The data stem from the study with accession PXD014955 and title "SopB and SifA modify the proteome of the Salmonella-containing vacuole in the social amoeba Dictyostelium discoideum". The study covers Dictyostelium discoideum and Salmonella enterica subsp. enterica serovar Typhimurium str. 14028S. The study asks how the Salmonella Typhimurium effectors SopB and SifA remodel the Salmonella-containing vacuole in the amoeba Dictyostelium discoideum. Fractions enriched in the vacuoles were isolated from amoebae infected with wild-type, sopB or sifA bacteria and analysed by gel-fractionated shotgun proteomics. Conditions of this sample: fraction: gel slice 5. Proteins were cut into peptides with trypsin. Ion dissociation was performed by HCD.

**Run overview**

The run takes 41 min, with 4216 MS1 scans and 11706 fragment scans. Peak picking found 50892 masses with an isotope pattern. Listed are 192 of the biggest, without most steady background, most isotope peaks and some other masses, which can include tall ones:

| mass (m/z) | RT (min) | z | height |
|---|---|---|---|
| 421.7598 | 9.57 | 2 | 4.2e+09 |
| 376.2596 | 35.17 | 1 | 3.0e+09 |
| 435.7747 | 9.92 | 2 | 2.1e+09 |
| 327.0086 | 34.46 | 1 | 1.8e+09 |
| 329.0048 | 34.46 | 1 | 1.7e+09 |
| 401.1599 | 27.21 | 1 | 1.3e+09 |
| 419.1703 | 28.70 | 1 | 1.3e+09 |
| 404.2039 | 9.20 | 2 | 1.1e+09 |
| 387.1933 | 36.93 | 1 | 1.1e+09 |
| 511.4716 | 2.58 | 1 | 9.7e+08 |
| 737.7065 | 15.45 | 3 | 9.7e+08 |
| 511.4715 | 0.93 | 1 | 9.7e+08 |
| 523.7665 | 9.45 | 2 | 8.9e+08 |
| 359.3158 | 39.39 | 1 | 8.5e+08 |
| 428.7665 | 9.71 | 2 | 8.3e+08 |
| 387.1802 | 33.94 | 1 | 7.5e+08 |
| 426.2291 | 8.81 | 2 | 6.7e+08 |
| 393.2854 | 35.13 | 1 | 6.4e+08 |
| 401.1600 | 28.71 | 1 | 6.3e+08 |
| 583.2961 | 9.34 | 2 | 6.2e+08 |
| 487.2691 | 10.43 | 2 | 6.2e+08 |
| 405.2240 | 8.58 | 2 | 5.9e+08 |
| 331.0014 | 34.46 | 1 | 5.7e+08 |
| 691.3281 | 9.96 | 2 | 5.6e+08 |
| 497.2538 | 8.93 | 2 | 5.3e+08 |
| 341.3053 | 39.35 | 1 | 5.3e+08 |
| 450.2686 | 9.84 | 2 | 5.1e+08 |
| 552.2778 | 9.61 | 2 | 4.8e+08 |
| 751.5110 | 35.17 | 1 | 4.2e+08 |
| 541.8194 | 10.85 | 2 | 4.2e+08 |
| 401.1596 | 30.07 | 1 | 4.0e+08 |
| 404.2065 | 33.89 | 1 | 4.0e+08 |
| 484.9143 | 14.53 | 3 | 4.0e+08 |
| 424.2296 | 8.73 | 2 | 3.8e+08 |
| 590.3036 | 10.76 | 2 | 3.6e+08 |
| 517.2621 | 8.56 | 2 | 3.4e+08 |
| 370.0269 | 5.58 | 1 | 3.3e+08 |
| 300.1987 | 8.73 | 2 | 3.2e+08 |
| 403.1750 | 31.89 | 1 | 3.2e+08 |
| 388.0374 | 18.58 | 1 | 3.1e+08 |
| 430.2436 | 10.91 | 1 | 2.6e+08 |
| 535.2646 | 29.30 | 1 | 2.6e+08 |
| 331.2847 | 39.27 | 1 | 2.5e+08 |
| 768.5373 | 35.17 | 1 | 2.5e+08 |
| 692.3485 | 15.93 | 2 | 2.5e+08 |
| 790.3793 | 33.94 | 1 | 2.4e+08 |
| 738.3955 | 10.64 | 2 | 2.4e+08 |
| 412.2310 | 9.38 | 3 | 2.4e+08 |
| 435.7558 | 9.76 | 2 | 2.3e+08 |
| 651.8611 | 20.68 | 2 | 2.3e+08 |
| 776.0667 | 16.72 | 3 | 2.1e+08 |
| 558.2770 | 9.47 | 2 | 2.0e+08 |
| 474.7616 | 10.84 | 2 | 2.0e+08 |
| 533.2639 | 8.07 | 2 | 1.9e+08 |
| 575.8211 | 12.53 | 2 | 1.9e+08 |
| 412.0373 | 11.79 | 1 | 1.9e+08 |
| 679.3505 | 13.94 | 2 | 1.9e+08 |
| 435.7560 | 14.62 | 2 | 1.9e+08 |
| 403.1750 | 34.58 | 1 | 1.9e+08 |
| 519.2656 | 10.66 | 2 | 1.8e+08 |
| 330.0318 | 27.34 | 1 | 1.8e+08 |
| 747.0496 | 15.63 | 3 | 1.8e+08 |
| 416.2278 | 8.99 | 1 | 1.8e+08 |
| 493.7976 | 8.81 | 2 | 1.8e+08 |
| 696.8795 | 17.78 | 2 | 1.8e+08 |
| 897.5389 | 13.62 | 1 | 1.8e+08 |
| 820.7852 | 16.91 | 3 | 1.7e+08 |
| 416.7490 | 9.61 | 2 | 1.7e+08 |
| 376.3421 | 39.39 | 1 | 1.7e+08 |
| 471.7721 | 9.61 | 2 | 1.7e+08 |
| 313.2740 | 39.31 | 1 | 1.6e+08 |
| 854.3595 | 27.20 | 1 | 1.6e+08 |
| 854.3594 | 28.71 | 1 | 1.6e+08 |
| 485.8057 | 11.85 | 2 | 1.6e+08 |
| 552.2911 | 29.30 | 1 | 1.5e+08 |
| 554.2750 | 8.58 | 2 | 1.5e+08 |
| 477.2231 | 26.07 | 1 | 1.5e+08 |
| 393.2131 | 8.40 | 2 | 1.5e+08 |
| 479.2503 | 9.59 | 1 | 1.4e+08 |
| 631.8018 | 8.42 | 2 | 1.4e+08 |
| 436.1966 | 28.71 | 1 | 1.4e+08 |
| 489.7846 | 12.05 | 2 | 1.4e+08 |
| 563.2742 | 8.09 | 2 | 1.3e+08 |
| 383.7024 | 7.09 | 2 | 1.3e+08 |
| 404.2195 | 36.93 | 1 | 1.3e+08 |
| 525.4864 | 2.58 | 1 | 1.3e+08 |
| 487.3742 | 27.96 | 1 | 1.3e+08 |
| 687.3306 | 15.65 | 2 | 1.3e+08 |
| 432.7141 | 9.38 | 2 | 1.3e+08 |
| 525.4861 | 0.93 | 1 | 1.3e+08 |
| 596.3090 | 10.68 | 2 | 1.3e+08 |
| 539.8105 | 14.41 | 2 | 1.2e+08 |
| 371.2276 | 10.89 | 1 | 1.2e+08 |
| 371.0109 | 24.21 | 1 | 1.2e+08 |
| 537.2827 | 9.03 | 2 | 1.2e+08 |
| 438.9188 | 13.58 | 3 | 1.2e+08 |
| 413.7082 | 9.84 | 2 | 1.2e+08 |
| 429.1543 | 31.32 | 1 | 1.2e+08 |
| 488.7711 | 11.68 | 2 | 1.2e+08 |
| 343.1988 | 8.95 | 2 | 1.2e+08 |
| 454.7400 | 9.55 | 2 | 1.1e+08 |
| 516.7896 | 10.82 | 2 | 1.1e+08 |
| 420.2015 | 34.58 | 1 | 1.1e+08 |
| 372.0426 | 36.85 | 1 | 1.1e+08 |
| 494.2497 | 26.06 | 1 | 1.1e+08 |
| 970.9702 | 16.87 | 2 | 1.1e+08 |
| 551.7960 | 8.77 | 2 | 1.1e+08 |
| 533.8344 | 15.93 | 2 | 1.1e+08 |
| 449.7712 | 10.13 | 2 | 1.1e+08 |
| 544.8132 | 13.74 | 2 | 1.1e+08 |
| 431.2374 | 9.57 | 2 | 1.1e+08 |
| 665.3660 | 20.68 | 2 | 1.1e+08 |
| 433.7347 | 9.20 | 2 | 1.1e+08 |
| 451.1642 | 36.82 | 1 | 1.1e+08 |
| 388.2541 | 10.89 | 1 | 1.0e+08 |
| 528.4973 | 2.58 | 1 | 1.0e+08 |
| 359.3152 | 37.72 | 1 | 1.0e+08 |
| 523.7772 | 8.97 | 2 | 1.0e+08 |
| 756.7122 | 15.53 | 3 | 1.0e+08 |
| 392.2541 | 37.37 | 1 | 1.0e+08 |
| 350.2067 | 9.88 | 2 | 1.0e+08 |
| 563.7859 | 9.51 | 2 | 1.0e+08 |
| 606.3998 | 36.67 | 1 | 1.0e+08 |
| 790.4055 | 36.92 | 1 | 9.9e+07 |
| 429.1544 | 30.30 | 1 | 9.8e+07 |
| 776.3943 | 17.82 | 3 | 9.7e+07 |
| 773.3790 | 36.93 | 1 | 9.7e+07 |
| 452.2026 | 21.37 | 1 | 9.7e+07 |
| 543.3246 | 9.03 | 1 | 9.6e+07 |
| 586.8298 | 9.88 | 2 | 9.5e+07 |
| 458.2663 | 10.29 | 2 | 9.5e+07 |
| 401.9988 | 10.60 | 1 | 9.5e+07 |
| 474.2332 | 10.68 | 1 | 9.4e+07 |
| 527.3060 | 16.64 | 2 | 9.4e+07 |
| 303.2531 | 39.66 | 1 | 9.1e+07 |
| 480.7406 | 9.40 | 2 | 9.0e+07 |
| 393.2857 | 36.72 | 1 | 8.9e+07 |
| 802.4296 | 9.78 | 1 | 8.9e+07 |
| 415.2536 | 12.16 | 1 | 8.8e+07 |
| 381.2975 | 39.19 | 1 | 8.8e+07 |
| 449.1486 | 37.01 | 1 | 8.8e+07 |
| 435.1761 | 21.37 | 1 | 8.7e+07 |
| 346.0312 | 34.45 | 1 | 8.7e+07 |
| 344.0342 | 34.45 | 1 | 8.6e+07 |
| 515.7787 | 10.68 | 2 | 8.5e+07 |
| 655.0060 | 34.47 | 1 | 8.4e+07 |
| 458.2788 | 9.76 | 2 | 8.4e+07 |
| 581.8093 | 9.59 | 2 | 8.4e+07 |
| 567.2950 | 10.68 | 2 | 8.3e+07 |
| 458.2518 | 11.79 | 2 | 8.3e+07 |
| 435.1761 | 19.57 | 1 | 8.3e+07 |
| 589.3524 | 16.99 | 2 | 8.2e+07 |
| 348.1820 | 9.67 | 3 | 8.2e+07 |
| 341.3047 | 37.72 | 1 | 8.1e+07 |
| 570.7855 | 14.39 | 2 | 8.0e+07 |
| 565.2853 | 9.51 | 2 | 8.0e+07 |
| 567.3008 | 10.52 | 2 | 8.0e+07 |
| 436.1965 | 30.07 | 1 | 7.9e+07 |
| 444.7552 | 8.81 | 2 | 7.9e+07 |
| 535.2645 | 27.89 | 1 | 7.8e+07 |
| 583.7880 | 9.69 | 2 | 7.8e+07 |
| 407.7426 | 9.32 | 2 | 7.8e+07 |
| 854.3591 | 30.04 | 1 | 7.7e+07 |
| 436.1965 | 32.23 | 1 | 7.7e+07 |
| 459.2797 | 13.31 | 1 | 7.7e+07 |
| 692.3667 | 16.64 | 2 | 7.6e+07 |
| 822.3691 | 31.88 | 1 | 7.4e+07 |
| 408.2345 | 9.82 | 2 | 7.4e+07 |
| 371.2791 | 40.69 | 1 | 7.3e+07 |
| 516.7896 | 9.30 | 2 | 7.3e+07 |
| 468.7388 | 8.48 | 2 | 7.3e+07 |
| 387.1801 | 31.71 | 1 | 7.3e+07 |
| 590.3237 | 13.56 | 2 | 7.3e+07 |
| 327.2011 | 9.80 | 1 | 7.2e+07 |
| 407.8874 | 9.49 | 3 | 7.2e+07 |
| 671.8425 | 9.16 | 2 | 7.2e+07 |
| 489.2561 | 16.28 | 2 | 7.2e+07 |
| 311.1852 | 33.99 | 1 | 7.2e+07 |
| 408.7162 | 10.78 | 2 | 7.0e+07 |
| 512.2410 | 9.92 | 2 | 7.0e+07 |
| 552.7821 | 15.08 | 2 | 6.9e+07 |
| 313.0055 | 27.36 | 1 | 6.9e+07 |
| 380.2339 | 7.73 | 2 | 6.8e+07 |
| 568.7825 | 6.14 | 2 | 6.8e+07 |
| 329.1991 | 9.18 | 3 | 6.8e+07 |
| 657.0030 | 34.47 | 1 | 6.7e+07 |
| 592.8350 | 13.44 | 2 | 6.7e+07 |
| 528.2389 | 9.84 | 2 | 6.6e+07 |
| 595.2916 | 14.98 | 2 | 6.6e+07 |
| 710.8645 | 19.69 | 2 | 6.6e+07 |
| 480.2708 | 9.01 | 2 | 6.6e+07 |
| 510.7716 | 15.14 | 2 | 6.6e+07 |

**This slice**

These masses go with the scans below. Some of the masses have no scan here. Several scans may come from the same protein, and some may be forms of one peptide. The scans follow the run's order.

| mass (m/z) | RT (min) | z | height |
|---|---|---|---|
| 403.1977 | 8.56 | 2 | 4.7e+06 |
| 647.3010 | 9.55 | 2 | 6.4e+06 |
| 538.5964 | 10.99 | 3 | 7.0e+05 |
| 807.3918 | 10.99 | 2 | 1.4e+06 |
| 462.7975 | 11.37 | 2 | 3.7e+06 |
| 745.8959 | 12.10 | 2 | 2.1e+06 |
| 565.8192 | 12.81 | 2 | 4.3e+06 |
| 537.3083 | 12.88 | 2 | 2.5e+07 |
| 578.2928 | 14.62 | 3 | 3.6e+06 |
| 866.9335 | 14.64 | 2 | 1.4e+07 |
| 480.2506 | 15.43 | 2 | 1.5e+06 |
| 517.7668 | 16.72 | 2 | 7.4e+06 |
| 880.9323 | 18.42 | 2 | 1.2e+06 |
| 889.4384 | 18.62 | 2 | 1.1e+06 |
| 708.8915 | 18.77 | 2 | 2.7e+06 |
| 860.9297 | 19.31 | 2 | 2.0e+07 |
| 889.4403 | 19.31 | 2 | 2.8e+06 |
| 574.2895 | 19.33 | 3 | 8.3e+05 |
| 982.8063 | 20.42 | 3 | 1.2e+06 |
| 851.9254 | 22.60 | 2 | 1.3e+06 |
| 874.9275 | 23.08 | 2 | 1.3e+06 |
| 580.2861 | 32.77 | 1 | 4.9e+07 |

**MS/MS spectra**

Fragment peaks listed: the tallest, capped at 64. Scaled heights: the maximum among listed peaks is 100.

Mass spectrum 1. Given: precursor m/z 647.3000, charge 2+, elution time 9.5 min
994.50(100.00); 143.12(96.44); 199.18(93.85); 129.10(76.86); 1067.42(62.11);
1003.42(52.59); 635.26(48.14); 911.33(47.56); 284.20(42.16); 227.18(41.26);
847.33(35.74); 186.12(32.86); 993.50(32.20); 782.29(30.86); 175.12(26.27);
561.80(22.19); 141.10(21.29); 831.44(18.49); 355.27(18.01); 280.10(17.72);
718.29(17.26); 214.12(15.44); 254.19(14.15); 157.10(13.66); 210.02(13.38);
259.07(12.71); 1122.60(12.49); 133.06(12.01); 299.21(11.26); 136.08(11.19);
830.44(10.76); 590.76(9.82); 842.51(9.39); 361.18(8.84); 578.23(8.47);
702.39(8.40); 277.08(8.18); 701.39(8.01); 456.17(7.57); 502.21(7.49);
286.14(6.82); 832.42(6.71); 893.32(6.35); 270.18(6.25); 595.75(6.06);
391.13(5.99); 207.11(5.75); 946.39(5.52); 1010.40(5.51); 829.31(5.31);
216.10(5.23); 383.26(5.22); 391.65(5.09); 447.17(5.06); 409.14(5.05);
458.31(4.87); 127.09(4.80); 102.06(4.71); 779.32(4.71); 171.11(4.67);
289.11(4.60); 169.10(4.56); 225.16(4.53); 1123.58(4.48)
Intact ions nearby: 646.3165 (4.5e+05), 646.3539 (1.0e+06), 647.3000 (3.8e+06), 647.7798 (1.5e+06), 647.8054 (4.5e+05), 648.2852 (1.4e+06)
Identified fragments: {"175.12": "y1 +R", "361.18": "y3 +GE", "578.23": "y5 +GC(cam)", "635.26": "y6 +G", "782.29": "y7 +M(ox)", "391.65": "y7(2+)", "911.33": "y8 +E", "456.17": "y8(2+)", "1010.40": "y9 +V", "1067.42": "y10 +G", "590.76": "y11(2+) +L", "227.18": "b2 +LL", "284.20": "b3 +G", "383.26": "b4 +V", "718.29": "y7-64", "847.33": "y8-64", "893.32": "y8-18", "447.17": "y8-18(2+)", "1003.42": "y10-64", "199.18": "a2", "355.27": "a4", "270.18": "int LGV", "286.14": "int GVE", "391.13": "int EM(ox)GG", "102.06": "imm. E"}
Sequence: LLGVEM(ox)GGC(cam)GER
Confidence in the match: 0.99
Protein: 4-aminobutyrate aminotransferase (gabT, Q55FI1)

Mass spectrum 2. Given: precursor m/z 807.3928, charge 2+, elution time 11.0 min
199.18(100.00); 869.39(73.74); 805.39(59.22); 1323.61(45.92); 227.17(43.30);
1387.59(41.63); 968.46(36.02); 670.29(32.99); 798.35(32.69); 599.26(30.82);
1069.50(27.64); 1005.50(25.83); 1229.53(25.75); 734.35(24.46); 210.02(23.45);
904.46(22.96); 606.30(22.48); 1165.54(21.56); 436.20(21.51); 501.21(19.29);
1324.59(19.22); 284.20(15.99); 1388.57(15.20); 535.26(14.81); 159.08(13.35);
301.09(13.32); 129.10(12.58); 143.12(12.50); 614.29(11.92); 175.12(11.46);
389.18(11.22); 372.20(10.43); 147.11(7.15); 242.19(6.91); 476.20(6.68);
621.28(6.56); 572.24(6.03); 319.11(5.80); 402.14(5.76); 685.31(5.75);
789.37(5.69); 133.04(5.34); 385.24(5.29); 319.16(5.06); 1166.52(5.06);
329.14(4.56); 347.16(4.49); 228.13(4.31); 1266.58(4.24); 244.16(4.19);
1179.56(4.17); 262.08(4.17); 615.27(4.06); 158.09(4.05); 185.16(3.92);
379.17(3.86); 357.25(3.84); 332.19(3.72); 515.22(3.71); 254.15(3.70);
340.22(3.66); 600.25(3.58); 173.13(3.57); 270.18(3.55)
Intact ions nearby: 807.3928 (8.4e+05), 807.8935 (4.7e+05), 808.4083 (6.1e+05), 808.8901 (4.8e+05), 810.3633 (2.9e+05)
Identified fragments: {"175.12": "y1 +R", "379.17": "y3 +GM(ox)", "436.20": "y4 +G", "599.26": "y5 +Y", "670.29": "y6 +A", "798.35": "y7 +Q", "869.39": "y8 +A", "968.46": "y9 +V", "1069.50": "y10 +T", "535.26": "y10(2+)", "1229.53": "y11 +C(cam)", "615.27": "y11(2+)", "1387.59": "y13 +GT", "227.17": "b2 +II", "284.20": "b3 +G", "385.24": "b4 +T", "158.09": "y1-17", "372.20": "y4-64", "606.30": "y6-64", "734.35": "y7-64", "805.39": "y8-64", "904.46": "y9-64", "1165.54": "y11-64", "1266.58": "y12-64", "1323.61": "y13-64", "199.18": "a2", "357.25": "a4", "159.08": "int GT", "262.08": "int TC(cam)", "301.09": "int GTC(cam)-18", "319.11": "int GTC(cam)", "133.04": "imm. C(cam)"}
Sequence: IIGTC(cam)TVAQAYGGM(ox)R
Confidence in the match: 0.99
Protein: Citrate synthase, mitochondrial (cs, Q553V1)

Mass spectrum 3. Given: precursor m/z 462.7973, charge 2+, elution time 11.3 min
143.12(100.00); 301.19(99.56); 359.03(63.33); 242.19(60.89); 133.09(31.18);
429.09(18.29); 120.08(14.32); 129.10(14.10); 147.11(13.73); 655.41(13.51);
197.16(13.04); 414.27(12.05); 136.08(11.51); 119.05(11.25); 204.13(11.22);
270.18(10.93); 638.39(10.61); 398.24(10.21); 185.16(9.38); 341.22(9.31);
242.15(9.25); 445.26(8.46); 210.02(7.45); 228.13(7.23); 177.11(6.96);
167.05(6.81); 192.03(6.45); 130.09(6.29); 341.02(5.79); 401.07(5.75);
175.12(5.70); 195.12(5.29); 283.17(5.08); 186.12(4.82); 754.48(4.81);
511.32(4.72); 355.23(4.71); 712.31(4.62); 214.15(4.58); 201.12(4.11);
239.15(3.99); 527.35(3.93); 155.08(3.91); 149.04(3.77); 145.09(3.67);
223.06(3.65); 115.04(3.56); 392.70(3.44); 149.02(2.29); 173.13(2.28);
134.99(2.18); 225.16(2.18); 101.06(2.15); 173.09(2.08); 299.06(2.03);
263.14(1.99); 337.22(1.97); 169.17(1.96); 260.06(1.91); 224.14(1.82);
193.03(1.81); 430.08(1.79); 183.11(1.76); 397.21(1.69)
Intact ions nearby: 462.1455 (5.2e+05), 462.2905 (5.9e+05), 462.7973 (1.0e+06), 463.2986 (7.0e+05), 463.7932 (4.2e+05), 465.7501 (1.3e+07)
Identified fragments: {"147.11": "y1 +K", "204.13": "y2 +G", "301.19": "y3 +P", "414.27": "y4 +I", "527.35": "y5 +I", "655.41": "y6 +Q", "754.48": "y7 +V", "270.18": "b2 +(cam)-LV", "398.24": "b3 +Q", "511.32": "b4 +I", "129.10": "y1-18", "130.09": "y1-17", "186.12": "y2-18", "283.17": "y3-18", "638.39": "y6-17", "143.12": "a1", "242.19": "a2", "155.08": "int PG", "214.15": "int QI-28", "228.13": "int VQ", "242.15": "int QI", "341.22": "int VQI", "355.23": "int QII"}
Sequence: (cam)-LVQIIPGK
Confidence in the match: 0.90
Protein: Citrate synthase, mitochondrial (cs, Q553V1)

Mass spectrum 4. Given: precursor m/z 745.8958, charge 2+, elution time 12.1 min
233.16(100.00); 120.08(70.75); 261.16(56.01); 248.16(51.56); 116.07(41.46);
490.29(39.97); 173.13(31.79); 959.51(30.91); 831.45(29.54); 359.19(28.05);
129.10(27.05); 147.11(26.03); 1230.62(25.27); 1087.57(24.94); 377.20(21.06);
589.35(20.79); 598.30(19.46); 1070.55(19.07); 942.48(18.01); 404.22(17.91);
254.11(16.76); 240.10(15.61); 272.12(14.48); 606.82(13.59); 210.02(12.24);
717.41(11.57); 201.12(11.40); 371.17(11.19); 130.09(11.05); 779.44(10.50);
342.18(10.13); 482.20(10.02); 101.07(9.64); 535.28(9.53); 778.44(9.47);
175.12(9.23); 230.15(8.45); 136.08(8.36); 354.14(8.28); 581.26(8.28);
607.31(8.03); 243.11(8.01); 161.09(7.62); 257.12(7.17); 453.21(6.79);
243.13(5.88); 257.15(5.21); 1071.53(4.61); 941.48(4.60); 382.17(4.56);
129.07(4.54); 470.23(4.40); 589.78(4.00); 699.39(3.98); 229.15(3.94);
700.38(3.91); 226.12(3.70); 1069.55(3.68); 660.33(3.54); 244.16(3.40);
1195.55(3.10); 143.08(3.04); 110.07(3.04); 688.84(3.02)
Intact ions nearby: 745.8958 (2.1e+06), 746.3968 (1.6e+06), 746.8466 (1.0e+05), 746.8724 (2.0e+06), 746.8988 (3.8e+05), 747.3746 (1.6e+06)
Identified fragments: {"147.11": "y1 +K", "248.16": "y2 +T", "377.20": "y3 +E", "490.29": "y4 +L", "589.35": "y5 +V", "717.41": "y6 +Q", "831.45": "y7 +N", "959.51": "y8 +Q", "1087.57": "y9 +Q", "1230.62": "y10 +E(me)", "261.16": "b2 +FL", "404.22": "b3 +E(me)", "660.33": "b5 +QQ", "129.10": "y1-18", "130.09": "y1-17", "230.15": "y2-18", "359.19": "y3-18", "700.38": "y6-17", "942.48": "y8-17", "1069.55": "y9-18", "535.28": "y9-18(2+)", "606.82": "y10-18(2+)", "607.31": "y10-17(2+)", "233.16": "a2", "229.15": "int LE(me)-28", "243.11": "int QN", "243.13": "int LE", "254.11": "int E(me)Q-18", "257.12": "int QQ", "257.15": "int LE(me)", "272.12": "int E(me)Q", "342.18": "int NQV", "371.17": "int QQN", "470.23": "int QNQV", "101.07": "imm. Q", "120.08": "imm. F"}
Sequence: FLE(me)QQNQVLETK
Confidence in the match: 0.90

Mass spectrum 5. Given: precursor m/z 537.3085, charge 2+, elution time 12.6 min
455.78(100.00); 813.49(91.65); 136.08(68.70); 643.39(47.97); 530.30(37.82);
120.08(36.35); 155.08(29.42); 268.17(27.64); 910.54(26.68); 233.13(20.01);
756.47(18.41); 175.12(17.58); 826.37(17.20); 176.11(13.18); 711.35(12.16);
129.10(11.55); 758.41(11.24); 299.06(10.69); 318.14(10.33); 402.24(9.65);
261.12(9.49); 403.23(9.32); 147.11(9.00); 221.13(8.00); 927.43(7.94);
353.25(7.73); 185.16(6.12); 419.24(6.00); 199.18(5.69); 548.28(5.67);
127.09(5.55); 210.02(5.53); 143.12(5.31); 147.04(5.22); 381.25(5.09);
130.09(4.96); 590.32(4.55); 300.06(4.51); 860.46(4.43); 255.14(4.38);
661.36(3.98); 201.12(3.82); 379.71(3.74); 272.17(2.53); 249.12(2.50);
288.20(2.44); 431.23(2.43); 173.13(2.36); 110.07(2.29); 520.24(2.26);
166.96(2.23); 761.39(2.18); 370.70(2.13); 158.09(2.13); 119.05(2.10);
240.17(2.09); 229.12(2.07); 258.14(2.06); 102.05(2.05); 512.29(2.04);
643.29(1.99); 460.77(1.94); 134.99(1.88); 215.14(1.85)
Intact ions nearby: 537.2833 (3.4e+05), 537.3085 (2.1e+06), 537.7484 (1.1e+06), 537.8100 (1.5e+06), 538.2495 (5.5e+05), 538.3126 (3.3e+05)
Identified fragments: {"175.12": "y1 +R", "288.20": "y2 +I", "402.24": "y3 +N", "530.30": "y4 +Q", "643.39": "y5 +I", "756.47": "y6 +L", "813.49": "y7 +G", "910.54": "y8 +P", "455.78": "y8(2+)", "261.12": "b2 +YP", "318.14": "b3 +G", "431.23": "b4 +L", "158.09": "y1-17", "512.29": "y4-18", "233.13": "a2", "403.23": "a4", "127.09": "int PG-28", "155.08": "int PG", "268.17": "int PGL", "381.25": "int PGLI", "136.08": "imm. Y"}
Sequence: YPGLIQNIR
Confidence in the match: 0.99
Protein: 4-aminobutyrate aminotransferase (gabT, Q55FI1)

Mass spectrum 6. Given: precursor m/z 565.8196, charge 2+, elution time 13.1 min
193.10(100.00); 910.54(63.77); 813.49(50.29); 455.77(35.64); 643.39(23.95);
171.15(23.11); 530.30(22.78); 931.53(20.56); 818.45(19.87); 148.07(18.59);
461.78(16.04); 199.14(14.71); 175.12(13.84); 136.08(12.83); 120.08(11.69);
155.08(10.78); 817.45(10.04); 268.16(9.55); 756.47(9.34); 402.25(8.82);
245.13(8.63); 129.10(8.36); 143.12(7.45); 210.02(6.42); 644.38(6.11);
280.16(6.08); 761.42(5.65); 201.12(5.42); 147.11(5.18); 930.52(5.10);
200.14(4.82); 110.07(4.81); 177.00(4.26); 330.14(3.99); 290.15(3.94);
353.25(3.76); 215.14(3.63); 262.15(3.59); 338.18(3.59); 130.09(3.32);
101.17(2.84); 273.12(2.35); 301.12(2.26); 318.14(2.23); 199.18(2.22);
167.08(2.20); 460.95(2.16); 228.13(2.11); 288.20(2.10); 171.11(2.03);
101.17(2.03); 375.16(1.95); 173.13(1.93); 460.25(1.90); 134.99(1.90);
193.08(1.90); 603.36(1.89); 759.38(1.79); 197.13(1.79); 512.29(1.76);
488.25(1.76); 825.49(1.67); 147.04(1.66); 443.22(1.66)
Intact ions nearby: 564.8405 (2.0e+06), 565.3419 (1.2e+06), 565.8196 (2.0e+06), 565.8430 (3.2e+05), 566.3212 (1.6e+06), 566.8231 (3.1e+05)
Relative to scan 5, the neutral mass is about 57.02 Da heavier. Shared peaks include that scan's y2, y3, y4, y5, y6, y7, y8 and y8(2+). Shifted by that mass: scan 5's b2 to 318.14, b3 to 375.16, b4 to 488.25.
Identified fragments: {"175.12": "y1 +R", "288.20": "y2 +I", "402.25": "y3 +N", "530.30": "y4 +Q", "643.39": "y5 +I", "756.47": "y6 +L", "813.49": "y7 +G", "910.54": "y8 +P", "455.77": "y8(2+)", "318.14": "b2 +(cam)-YP", "375.16": "b3 +G", "488.25": "b4 +L", "512.29": "y4-18", "193.10": "a1", "290.15": "a2", "460.25": "a4", "143.12": "int GL-28", "155.08": "int PG", "171.11": "int GL", "200.14": "int NI-28", "228.13": "int NI", "268.16": "int PGL", "136.08": "imm. Y"}
Sequence: (cam)-YPGLIQNIR
Confidence in the match: 0.85
Other possibilities: other - 0.15
Protein: 4-aminobutyrate aminotransferase (gabT, Q55FI1)

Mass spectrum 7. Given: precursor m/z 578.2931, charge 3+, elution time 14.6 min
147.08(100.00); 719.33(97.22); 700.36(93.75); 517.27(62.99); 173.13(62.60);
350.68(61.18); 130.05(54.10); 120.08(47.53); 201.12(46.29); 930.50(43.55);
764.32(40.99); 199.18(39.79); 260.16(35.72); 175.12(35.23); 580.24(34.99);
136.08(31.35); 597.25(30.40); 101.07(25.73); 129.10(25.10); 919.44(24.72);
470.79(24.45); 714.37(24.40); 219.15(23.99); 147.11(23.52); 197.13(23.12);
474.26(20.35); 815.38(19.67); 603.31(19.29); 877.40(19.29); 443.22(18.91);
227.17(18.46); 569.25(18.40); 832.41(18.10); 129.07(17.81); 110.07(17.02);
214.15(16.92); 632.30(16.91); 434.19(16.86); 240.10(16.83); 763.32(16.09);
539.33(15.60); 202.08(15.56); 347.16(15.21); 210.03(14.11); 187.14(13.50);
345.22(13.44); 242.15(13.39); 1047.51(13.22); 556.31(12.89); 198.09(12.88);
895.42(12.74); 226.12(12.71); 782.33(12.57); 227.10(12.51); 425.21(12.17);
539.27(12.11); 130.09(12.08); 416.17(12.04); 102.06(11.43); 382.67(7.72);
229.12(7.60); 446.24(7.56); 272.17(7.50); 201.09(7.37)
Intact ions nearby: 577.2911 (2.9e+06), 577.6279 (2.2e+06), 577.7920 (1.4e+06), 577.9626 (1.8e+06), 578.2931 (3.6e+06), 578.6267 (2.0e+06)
Identified fragments: {"175.12": "y1 +R", "345.22": "y3 +GI", "474.26": "y4 +E", "603.31": "y5 +E", "700.36": "y6 +P", "350.68": "y6(2+)", "815.38": "y7 +D", "201.12": "b2 +SL", "173.13": "a2", "102.06": "imm. E"}
Sequence: SLVTETSSLDPEEGIR
Confidence in the match: 0.90
Protein: Citrate synthase, mitochondrial (cs, Q553V1)

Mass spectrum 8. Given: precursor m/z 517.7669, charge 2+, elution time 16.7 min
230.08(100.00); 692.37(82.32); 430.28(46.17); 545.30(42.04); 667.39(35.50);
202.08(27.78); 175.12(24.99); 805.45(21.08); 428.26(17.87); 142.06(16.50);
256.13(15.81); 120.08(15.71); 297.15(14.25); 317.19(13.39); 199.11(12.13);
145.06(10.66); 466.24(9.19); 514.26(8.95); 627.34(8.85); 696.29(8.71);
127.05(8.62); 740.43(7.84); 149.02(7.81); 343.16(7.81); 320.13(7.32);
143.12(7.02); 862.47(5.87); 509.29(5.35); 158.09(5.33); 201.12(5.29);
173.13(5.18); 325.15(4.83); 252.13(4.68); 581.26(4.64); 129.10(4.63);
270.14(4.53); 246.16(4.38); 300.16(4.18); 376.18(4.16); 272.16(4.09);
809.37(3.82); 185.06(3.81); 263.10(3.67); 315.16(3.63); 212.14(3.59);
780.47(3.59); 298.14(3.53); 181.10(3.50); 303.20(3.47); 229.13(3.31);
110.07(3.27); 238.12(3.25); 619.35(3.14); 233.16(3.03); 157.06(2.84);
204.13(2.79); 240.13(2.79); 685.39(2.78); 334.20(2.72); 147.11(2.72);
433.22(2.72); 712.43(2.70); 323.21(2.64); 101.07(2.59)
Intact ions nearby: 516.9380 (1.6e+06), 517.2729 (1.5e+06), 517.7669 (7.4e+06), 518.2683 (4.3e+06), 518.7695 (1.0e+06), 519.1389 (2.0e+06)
Identified fragments: {"175.12": "y1 +R", "246.16": "y2 +A", "317.19": "y3 +A", "430.28": "y4 +I", "545.30": "y5 +D", "692.37": "y6 +F", "805.45": "y7 +L", "862.47": "y8 +G", "230.08": "b2 +(cam)-DG", "343.16": "b3 +L", "158.09": "y1-17", "229.13": "y2-17", "300.16": "y3-17", "325.15": "b3-18", "145.06": "a1", "202.08": "a2", "315.16": "a3", "263.10": "int FD", "376.18": "int LFD", "120.08": "imm. F"}
Sequence: (cam)-DGLFDIAAR
Confidence in the match: 0.50
Other possibilities: D(cam)GLFDIAAR - 0.40
Positional isomers that this scan does not fully resolve.
Protein: 4-aminobutyrate aminotransferase (gabT, Q55FI1)

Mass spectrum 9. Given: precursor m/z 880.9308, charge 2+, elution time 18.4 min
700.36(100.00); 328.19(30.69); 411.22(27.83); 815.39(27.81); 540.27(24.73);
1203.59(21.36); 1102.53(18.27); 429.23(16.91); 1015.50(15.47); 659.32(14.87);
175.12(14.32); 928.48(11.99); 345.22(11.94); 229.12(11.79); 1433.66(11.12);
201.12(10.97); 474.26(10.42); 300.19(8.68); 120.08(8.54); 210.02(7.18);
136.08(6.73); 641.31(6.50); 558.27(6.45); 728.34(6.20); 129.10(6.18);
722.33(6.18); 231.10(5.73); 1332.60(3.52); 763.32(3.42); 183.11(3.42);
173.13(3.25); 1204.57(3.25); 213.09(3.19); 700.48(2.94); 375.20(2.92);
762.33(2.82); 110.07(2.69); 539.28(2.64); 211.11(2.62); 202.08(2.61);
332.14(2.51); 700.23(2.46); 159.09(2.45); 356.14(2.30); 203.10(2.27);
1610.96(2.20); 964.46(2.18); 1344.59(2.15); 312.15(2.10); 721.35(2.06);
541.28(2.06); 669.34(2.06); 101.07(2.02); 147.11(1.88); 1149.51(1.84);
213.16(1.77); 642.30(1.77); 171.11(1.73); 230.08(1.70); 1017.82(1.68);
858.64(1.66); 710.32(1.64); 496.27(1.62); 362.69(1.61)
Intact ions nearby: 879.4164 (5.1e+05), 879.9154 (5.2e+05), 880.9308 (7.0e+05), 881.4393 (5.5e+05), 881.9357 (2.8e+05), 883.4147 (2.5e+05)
Compared with scan 7, the neutral mass is about 27.99 Da heavier. Shared peaks include scan 7's y1, y3, y4, y6 and y7. Shifted by that mass: scan 7's b2 to 229.12.
Identified fragments: {"175.12": "y1 +R", "345.22": "y3 +GI", "474.26": "y4 +E", "700.36": "y6 +PE", "815.39": "y7 +D", "928.48": "y8 +L", "1015.50": "y9 +S", "1102.53": "y10 +S", "1203.59": "y11 +T", "1433.66": "y13 +TE", "229.12": "b2 +(fo)-SL", "328.19": "b3 +V", "429.23": "b4 +T", "558.27": "b5 +E", "659.32": "b6 +T", "211.11": "b2-18", "411.22": "b4-18", "540.27": "b5-18", "641.31": "b6-18", "728.34": "b7-18", "201.12": "a2", "300.19": "a3", "171.11": "int GI", "203.10": "int TE-28", "213.09": "int DP", "213.16": "int LV", "231.10": "int TE", "332.14": "int TET", "356.14": "int PEE"}
Sequence: (fo)-SLVTETSSLDPEEGIR
Confidence in the match: 0.80
Other possibilities: S(fo)LVTETSSLDPEEGIR - 0.10
Positional isomers that this scan does not fully resolve.
Protein: Citrate synthase, mitochondrial (cs, Q553V1)

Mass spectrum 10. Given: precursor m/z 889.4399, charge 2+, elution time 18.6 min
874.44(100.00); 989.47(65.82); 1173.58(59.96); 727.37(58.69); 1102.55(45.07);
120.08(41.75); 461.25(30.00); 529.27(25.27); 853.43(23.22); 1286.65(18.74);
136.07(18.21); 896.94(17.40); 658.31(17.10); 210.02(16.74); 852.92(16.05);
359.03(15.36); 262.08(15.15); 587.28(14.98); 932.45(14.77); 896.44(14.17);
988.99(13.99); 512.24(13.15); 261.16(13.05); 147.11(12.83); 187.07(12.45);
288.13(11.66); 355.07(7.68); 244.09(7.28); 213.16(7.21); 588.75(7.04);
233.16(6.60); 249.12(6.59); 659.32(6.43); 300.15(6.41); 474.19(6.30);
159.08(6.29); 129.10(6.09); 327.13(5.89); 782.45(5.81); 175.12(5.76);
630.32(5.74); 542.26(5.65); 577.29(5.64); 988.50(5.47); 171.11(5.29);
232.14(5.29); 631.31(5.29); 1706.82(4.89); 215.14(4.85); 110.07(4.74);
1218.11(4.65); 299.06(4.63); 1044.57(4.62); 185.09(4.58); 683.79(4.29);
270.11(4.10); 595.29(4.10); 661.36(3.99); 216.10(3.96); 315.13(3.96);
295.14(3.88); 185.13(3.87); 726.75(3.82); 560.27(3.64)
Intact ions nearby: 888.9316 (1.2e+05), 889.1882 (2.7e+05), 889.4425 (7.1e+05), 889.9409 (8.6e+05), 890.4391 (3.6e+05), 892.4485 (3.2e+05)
Identified fragments: {"175.12": "y1 +R", "529.27": "y4 +PAE(cam)", "630.32": "y5 +T", "727.37": "y6 +P", "874.44": "y7 +F", "989.47": "y8 +D", "1102.55": "y9 +I", "1173.58": "y10 +A", "187.07": "b2 +GE", "244.09": "b3 +G", "512.24": "y4-17", "327.13": "b4-18", "474.19": "b5-18", "587.28": "b6-18", "658.31": "b7-18", "159.08": "a2", "216.10": "a3", "185.13": "int LA", "233.16": "int FL-28", "249.12": "int TF", "261.16": "int FL", "300.15": "int AID", "120.08": "imm. F"}
Sequence: GEGTFLAIDFPTPAE(cam)R
Confidence in the match: 0.70
Other possibilities: other - 0.30
Protein: 4-aminobutyrate aminotransferase (gabT, Q55FI1), if the peptide is right

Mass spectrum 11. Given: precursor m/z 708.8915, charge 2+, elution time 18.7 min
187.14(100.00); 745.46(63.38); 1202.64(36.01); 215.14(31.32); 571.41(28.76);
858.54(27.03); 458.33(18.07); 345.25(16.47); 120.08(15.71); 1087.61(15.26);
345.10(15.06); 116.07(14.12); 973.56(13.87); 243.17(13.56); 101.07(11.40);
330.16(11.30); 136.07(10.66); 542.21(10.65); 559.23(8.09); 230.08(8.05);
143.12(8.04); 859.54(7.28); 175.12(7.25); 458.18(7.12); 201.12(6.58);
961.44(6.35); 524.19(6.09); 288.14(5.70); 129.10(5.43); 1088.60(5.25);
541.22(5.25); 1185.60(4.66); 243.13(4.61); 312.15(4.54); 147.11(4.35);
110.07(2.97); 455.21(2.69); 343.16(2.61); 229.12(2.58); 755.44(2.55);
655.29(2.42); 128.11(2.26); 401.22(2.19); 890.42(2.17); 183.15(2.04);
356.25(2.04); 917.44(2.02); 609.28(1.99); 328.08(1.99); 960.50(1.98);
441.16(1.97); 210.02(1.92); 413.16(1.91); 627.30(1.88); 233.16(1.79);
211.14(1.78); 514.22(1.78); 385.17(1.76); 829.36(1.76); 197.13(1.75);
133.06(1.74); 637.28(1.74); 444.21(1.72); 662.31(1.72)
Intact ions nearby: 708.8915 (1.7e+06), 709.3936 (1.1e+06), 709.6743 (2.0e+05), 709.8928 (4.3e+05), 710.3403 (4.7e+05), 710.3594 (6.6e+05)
Identified fragments: {"147.11": "y1 +K", "745.46": "y6", "858.54": "y7 +L", "973.56": "y8 +D", "1087.61": "y9 +N", "201.12": "b2 +SI", "330.16": "b3 +E", "444.21": "b4 +N", "559.23": "b5 +D", "129.10": "y1-18", "312.15": "b3-18", "541.22": "b5-18", "542.21": "b5-17", "655.29": "b6-17", "343.16": "int NDL"}
Sequence: SIENDLNKIKN(deam)K
Confidence in the match: 0.65
Other possibilities: SIENDLN(deam)KIKNK - 0.30
Positional isomers that this scan does not fully resolve.
Protein: Uncharacterized protein (DDB_G0271036, Q55CC7)

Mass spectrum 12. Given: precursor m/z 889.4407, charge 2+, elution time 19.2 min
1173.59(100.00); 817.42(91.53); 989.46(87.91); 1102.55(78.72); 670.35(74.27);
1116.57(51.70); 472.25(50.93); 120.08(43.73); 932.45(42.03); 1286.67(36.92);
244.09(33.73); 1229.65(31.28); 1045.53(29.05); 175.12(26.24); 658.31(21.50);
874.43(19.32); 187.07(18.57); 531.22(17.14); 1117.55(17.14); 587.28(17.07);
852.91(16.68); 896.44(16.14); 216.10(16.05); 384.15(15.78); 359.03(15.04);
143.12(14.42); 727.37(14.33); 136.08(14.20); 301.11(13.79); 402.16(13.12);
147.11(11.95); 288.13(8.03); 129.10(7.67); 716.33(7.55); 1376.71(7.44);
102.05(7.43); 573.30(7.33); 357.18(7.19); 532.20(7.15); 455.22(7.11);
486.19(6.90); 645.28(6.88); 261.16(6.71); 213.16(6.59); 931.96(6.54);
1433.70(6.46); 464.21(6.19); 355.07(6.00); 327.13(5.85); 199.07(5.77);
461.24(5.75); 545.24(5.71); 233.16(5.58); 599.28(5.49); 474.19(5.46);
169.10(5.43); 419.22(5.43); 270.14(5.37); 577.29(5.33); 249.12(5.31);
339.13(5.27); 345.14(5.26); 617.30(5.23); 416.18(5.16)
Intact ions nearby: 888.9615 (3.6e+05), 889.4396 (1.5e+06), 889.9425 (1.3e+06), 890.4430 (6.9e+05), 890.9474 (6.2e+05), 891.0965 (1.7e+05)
Identified fragments: {"175.12": "y1 +R", "472.25": "y4 +PAE", "573.30": "y5 +T", "670.35": "y6 +P", "817.42": "y7 +F", "932.45": "y8 +D", "1045.53": "y9 +I", "1116.57": "y10 +A", "1229.65": "y11 +L", "1376.71": "y12 +F", "244.09": "b2 +GE(cam)", "301.11": "b3 +G", "402.16": "b4 +T", "455.22": "y4-17", "384.15": "b4-18", "531.22": "b5-18", "216.10": "a2", "169.10": "int PA", "233.16": "int FL-28", "249.12": "int TF", "261.16": "int FL", "102.05": "imm. E", "120.08": "imm. F"}
Sequence: GE(cam)GTFLAIDFPTPAER
Confidence in the match: 0.40
Other possibilities: (cam)-GEGTFLAIDFPTPAER - 0.25; other - 0.35
Positional isomers that this scan does not fully resolve.
Protein: 4-aminobutyrate aminotransferase (gabT, Q55FI1), if the peptide is right

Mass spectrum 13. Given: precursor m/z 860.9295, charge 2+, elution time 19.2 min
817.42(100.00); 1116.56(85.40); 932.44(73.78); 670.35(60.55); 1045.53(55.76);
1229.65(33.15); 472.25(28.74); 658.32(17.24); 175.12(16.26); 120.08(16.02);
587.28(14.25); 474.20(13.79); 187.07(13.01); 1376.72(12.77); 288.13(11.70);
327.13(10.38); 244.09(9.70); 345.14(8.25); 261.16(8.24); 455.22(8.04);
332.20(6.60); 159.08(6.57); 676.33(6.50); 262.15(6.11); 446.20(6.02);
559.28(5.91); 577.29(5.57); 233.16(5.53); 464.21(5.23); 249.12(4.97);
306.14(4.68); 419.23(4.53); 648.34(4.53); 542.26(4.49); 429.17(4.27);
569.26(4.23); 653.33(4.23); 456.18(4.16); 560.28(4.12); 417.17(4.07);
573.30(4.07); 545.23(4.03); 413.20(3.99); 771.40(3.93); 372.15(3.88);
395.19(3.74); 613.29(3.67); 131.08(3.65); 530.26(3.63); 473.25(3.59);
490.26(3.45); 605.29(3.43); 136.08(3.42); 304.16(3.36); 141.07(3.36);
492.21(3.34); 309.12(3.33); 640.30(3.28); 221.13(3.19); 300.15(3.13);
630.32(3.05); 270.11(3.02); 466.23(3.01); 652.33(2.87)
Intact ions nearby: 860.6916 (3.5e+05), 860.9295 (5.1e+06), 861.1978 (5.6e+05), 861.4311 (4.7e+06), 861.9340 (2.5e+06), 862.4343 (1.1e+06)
Identified fragments: {"175.12": "y1 +R", "304.16": "y2 +E", "472.25": "y4 +PA", "573.30": "y5 +T", "670.35": "y6 +P", "817.42": "y7 +F", "932.44": "y8 +D", "1045.53": "y9 +I", "1116.56": "y10 +A", "1229.65": "y11 +L", "1376.72": "y12 +F", "187.07": "b2 +GE", "244.09": "b3 +G", "345.14": "b4 +T", "492.21": "b5 +F", "605.29": "b6 +L", "676.33": "b7 +A", "455.22": "y4-17", "652.33": "y6-18", "653.33": "y6-17", "327.13": "b4-18", "474.20": "b5-18", "587.28": "b6-18", "658.32": "b7-18", "771.40": "b8-18", "159.08": "a2", "464.21": "a5", "577.29": "a6", "648.34": "a7", "221.13": "int TF-28", "233.16": "int FL-28", "249.12": "int TF", "261.16": "int FL", "288.13": "int GTF-18", "300.15": "int AID", "306.14": "int GTF", "332.20": "int FLA", "419.23": "int GTFL", "120.08": "imm. F"}
Sequence: GEGTFLAIDFPTPAER
Confidence in the match: 0.99
Protein: 4-aminobutyrate aminotransferase (gabT, Q55FI1)

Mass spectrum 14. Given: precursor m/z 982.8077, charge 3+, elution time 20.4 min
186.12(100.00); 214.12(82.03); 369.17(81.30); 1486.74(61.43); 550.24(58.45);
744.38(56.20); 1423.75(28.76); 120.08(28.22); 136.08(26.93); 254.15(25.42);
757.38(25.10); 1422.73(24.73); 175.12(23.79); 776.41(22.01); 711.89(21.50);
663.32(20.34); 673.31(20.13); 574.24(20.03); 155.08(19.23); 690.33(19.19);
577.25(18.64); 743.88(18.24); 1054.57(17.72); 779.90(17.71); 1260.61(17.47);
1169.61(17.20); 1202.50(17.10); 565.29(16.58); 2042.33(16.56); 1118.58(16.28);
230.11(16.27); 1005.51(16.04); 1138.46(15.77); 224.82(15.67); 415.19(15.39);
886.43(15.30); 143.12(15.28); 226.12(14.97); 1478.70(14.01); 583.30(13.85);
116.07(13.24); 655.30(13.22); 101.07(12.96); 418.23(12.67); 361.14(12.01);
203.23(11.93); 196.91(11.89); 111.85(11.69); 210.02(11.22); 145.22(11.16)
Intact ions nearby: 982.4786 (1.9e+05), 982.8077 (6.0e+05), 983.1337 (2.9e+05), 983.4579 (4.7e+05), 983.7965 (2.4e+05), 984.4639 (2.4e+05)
Identified fragments: no ion series assigned
Sequence: unidentified

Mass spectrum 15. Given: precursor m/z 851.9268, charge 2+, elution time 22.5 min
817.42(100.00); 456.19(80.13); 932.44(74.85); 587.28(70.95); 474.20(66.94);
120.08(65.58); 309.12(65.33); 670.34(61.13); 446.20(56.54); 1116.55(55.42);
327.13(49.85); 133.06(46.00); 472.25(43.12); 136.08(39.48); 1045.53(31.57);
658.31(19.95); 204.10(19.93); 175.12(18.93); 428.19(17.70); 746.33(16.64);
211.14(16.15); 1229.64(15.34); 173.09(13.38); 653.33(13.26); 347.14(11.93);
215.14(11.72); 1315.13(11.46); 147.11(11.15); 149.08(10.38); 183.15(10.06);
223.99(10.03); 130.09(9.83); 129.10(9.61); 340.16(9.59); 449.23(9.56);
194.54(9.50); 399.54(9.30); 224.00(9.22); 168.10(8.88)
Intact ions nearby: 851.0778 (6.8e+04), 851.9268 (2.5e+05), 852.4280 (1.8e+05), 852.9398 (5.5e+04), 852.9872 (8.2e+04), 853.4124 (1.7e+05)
Relative to scan 13, this peptide measures about 18.01 Da lighter. Recurring here: that scan's y1, y4, y6, y7, y8, y9, y10 and y11. Moved by the same mass: that scan's b4 to 327.13, b5 to 474.20, b6 to 587.28, b7 to 658.31.
Identified fragments: {"175.12": "y1 +R", "472.25": "y4 +PAE", "670.34": "y6 +PT", "817.42": "y7 +F", "932.44": "y8 +D", "1045.53": "y9 +I", "1116.55": "y10 +A", "1229.64": "y11 +L", "327.13": "b4", "474.20": "b5 +F", "587.28": "b6 +L", "658.31": "b7 +A", "653.33": "y6-17", "309.12": "b4-18", "456.19": "b5-18", "446.20": "a5", "120.08": "imm. F"}
Sequence: GE(-h2o)GTFLAIDFPTPAER
Confidence in the match: 0.60
Other possibilities: GEGT(-h2o)FLAIDFPTPAER - 0.30; other - 0.10
Positional isomers that this scan does not fully resolve.
Protein: 4-aminobutyrate aminotransferase (gabT, Q55FI1)

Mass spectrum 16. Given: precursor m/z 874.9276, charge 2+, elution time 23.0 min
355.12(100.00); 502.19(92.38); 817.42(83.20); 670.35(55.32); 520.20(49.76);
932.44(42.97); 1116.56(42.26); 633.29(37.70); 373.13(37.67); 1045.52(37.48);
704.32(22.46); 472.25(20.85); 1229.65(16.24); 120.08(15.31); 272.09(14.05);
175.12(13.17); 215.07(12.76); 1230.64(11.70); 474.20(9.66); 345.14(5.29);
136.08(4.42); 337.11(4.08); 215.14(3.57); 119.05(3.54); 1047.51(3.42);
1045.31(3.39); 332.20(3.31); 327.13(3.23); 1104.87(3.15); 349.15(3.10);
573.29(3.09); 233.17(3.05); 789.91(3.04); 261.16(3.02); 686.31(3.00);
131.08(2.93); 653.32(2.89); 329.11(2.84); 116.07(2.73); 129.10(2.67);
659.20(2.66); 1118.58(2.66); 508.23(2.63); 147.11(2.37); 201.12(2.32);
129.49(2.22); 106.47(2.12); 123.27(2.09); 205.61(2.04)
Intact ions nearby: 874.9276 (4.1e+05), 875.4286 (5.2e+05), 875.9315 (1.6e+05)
Compared with scan 13, this peptide measures about 28.00 Da heavier. Recurring here: that scan's y1, y4, y5, y6, y9, y10 and y11. Moved by the same mass: that scan's b2 to 215.07, b3 to 272.09, b4 to 373.13, b5 to 520.20, b6 to 633.29.
Identified fragments: {"175.12": "y1 +R", "472.25": "y4 +PAE", "573.29": "y5 +T", "670.35": "y6 +P", "1045.52": "y9 +IDF", "1116.56": "y10 +A", "1229.65": "y11 +L", "215.07": "b2 +(fo)-GE", "272.09": "b3 +G", "373.13": "b4 +T", "520.20": "b5 +F", "633.29": "b6 +L", "704.32": "b7 +A", "817.42": "b8 +I", "932.44": "b9 +D", "653.32": "y6-17", "355.12": "b4-18", "502.19": "b5-18", "686.31": "b7-18", "345.14": "a4", "233.17": "int FL-28", "261.16": "int FL", "332.20": "int FLA", "120.08": "imm. F"}
Sequence: (fo)-GEGTFLAIDFPTPAER
Confidence in the match: 0.90
Protein: 4-aminobutyrate aminotransferase (gabT, Q55FI1)

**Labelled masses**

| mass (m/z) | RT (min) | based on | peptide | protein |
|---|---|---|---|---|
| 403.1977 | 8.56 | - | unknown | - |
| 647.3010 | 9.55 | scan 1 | LLGVEM(ox)GGC(cam)GER | gabT |
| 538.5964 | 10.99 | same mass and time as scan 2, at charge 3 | IIGTC(cam)TVAQAYGGM(ox)R | cs |
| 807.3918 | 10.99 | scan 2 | IIGTC(cam)TVAQAYGGM(ox)R | cs |
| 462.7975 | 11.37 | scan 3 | (cam)-LVQIIPGK | cs |
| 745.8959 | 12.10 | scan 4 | FLE(me)QQNQVLETK | - |
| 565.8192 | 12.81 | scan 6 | (cam)-YPGLIQNIR | gabT |
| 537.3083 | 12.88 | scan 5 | YPGLIQNIR | gabT |
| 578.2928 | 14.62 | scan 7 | SLVTETSSLDPEEGIR | cs |
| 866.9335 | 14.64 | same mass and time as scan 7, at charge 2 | SLVTETSSLDPEEGIR | cs |
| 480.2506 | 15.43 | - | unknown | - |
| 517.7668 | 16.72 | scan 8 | (cam)-DGLFDIAAR (site uncertain) | gabT |
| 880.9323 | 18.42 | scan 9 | (fo)-SLVTETSSLDPEEGIR (site uncertain) | cs |
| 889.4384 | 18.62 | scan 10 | GEGTFLAIDFPTPAE(cam)R (uncertain) | gabT, if the peptide is right |
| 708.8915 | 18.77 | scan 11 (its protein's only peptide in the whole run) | SIENDLNKIKN(deam)K (site uncertain) | Uncharacterized protein (Q55CC7) (rests on one peptide) |
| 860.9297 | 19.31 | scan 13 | GEGTFLAIDFPTPAER | gabT |
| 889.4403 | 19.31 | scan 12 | GE(cam)GTFLAIDFPTPAER (only a guess) | gabT, if the peptide is right |
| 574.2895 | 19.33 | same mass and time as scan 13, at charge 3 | GEGTFLAIDFPTPAER | gabT |
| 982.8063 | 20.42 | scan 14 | unknown | - |
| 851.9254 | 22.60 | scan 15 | GE(-h2o)GTFLAIDFPTPAER (site uncertain) | gabT |
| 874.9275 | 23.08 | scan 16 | (fo)-GEGTFLAIDFPTPAER | gabT |
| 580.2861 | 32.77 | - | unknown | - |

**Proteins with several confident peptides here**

- Scans 1, 5, 6, 8, 13, 15 and 16: 4 peptides of 4-aminobutyrate aminotransferase (gabT, Q55FI1). These scans cover residues 410-443 and 452-463 of its 495 residues. Scans 10 and 12 may belong here too.
- Scans 2, 3, 7 and 9: 3 peptides of Citrate synthase, mitochondrial (cs, Q553V1). These scans cover residues 28-35, 50-64 and 68-83 of its 460 residues.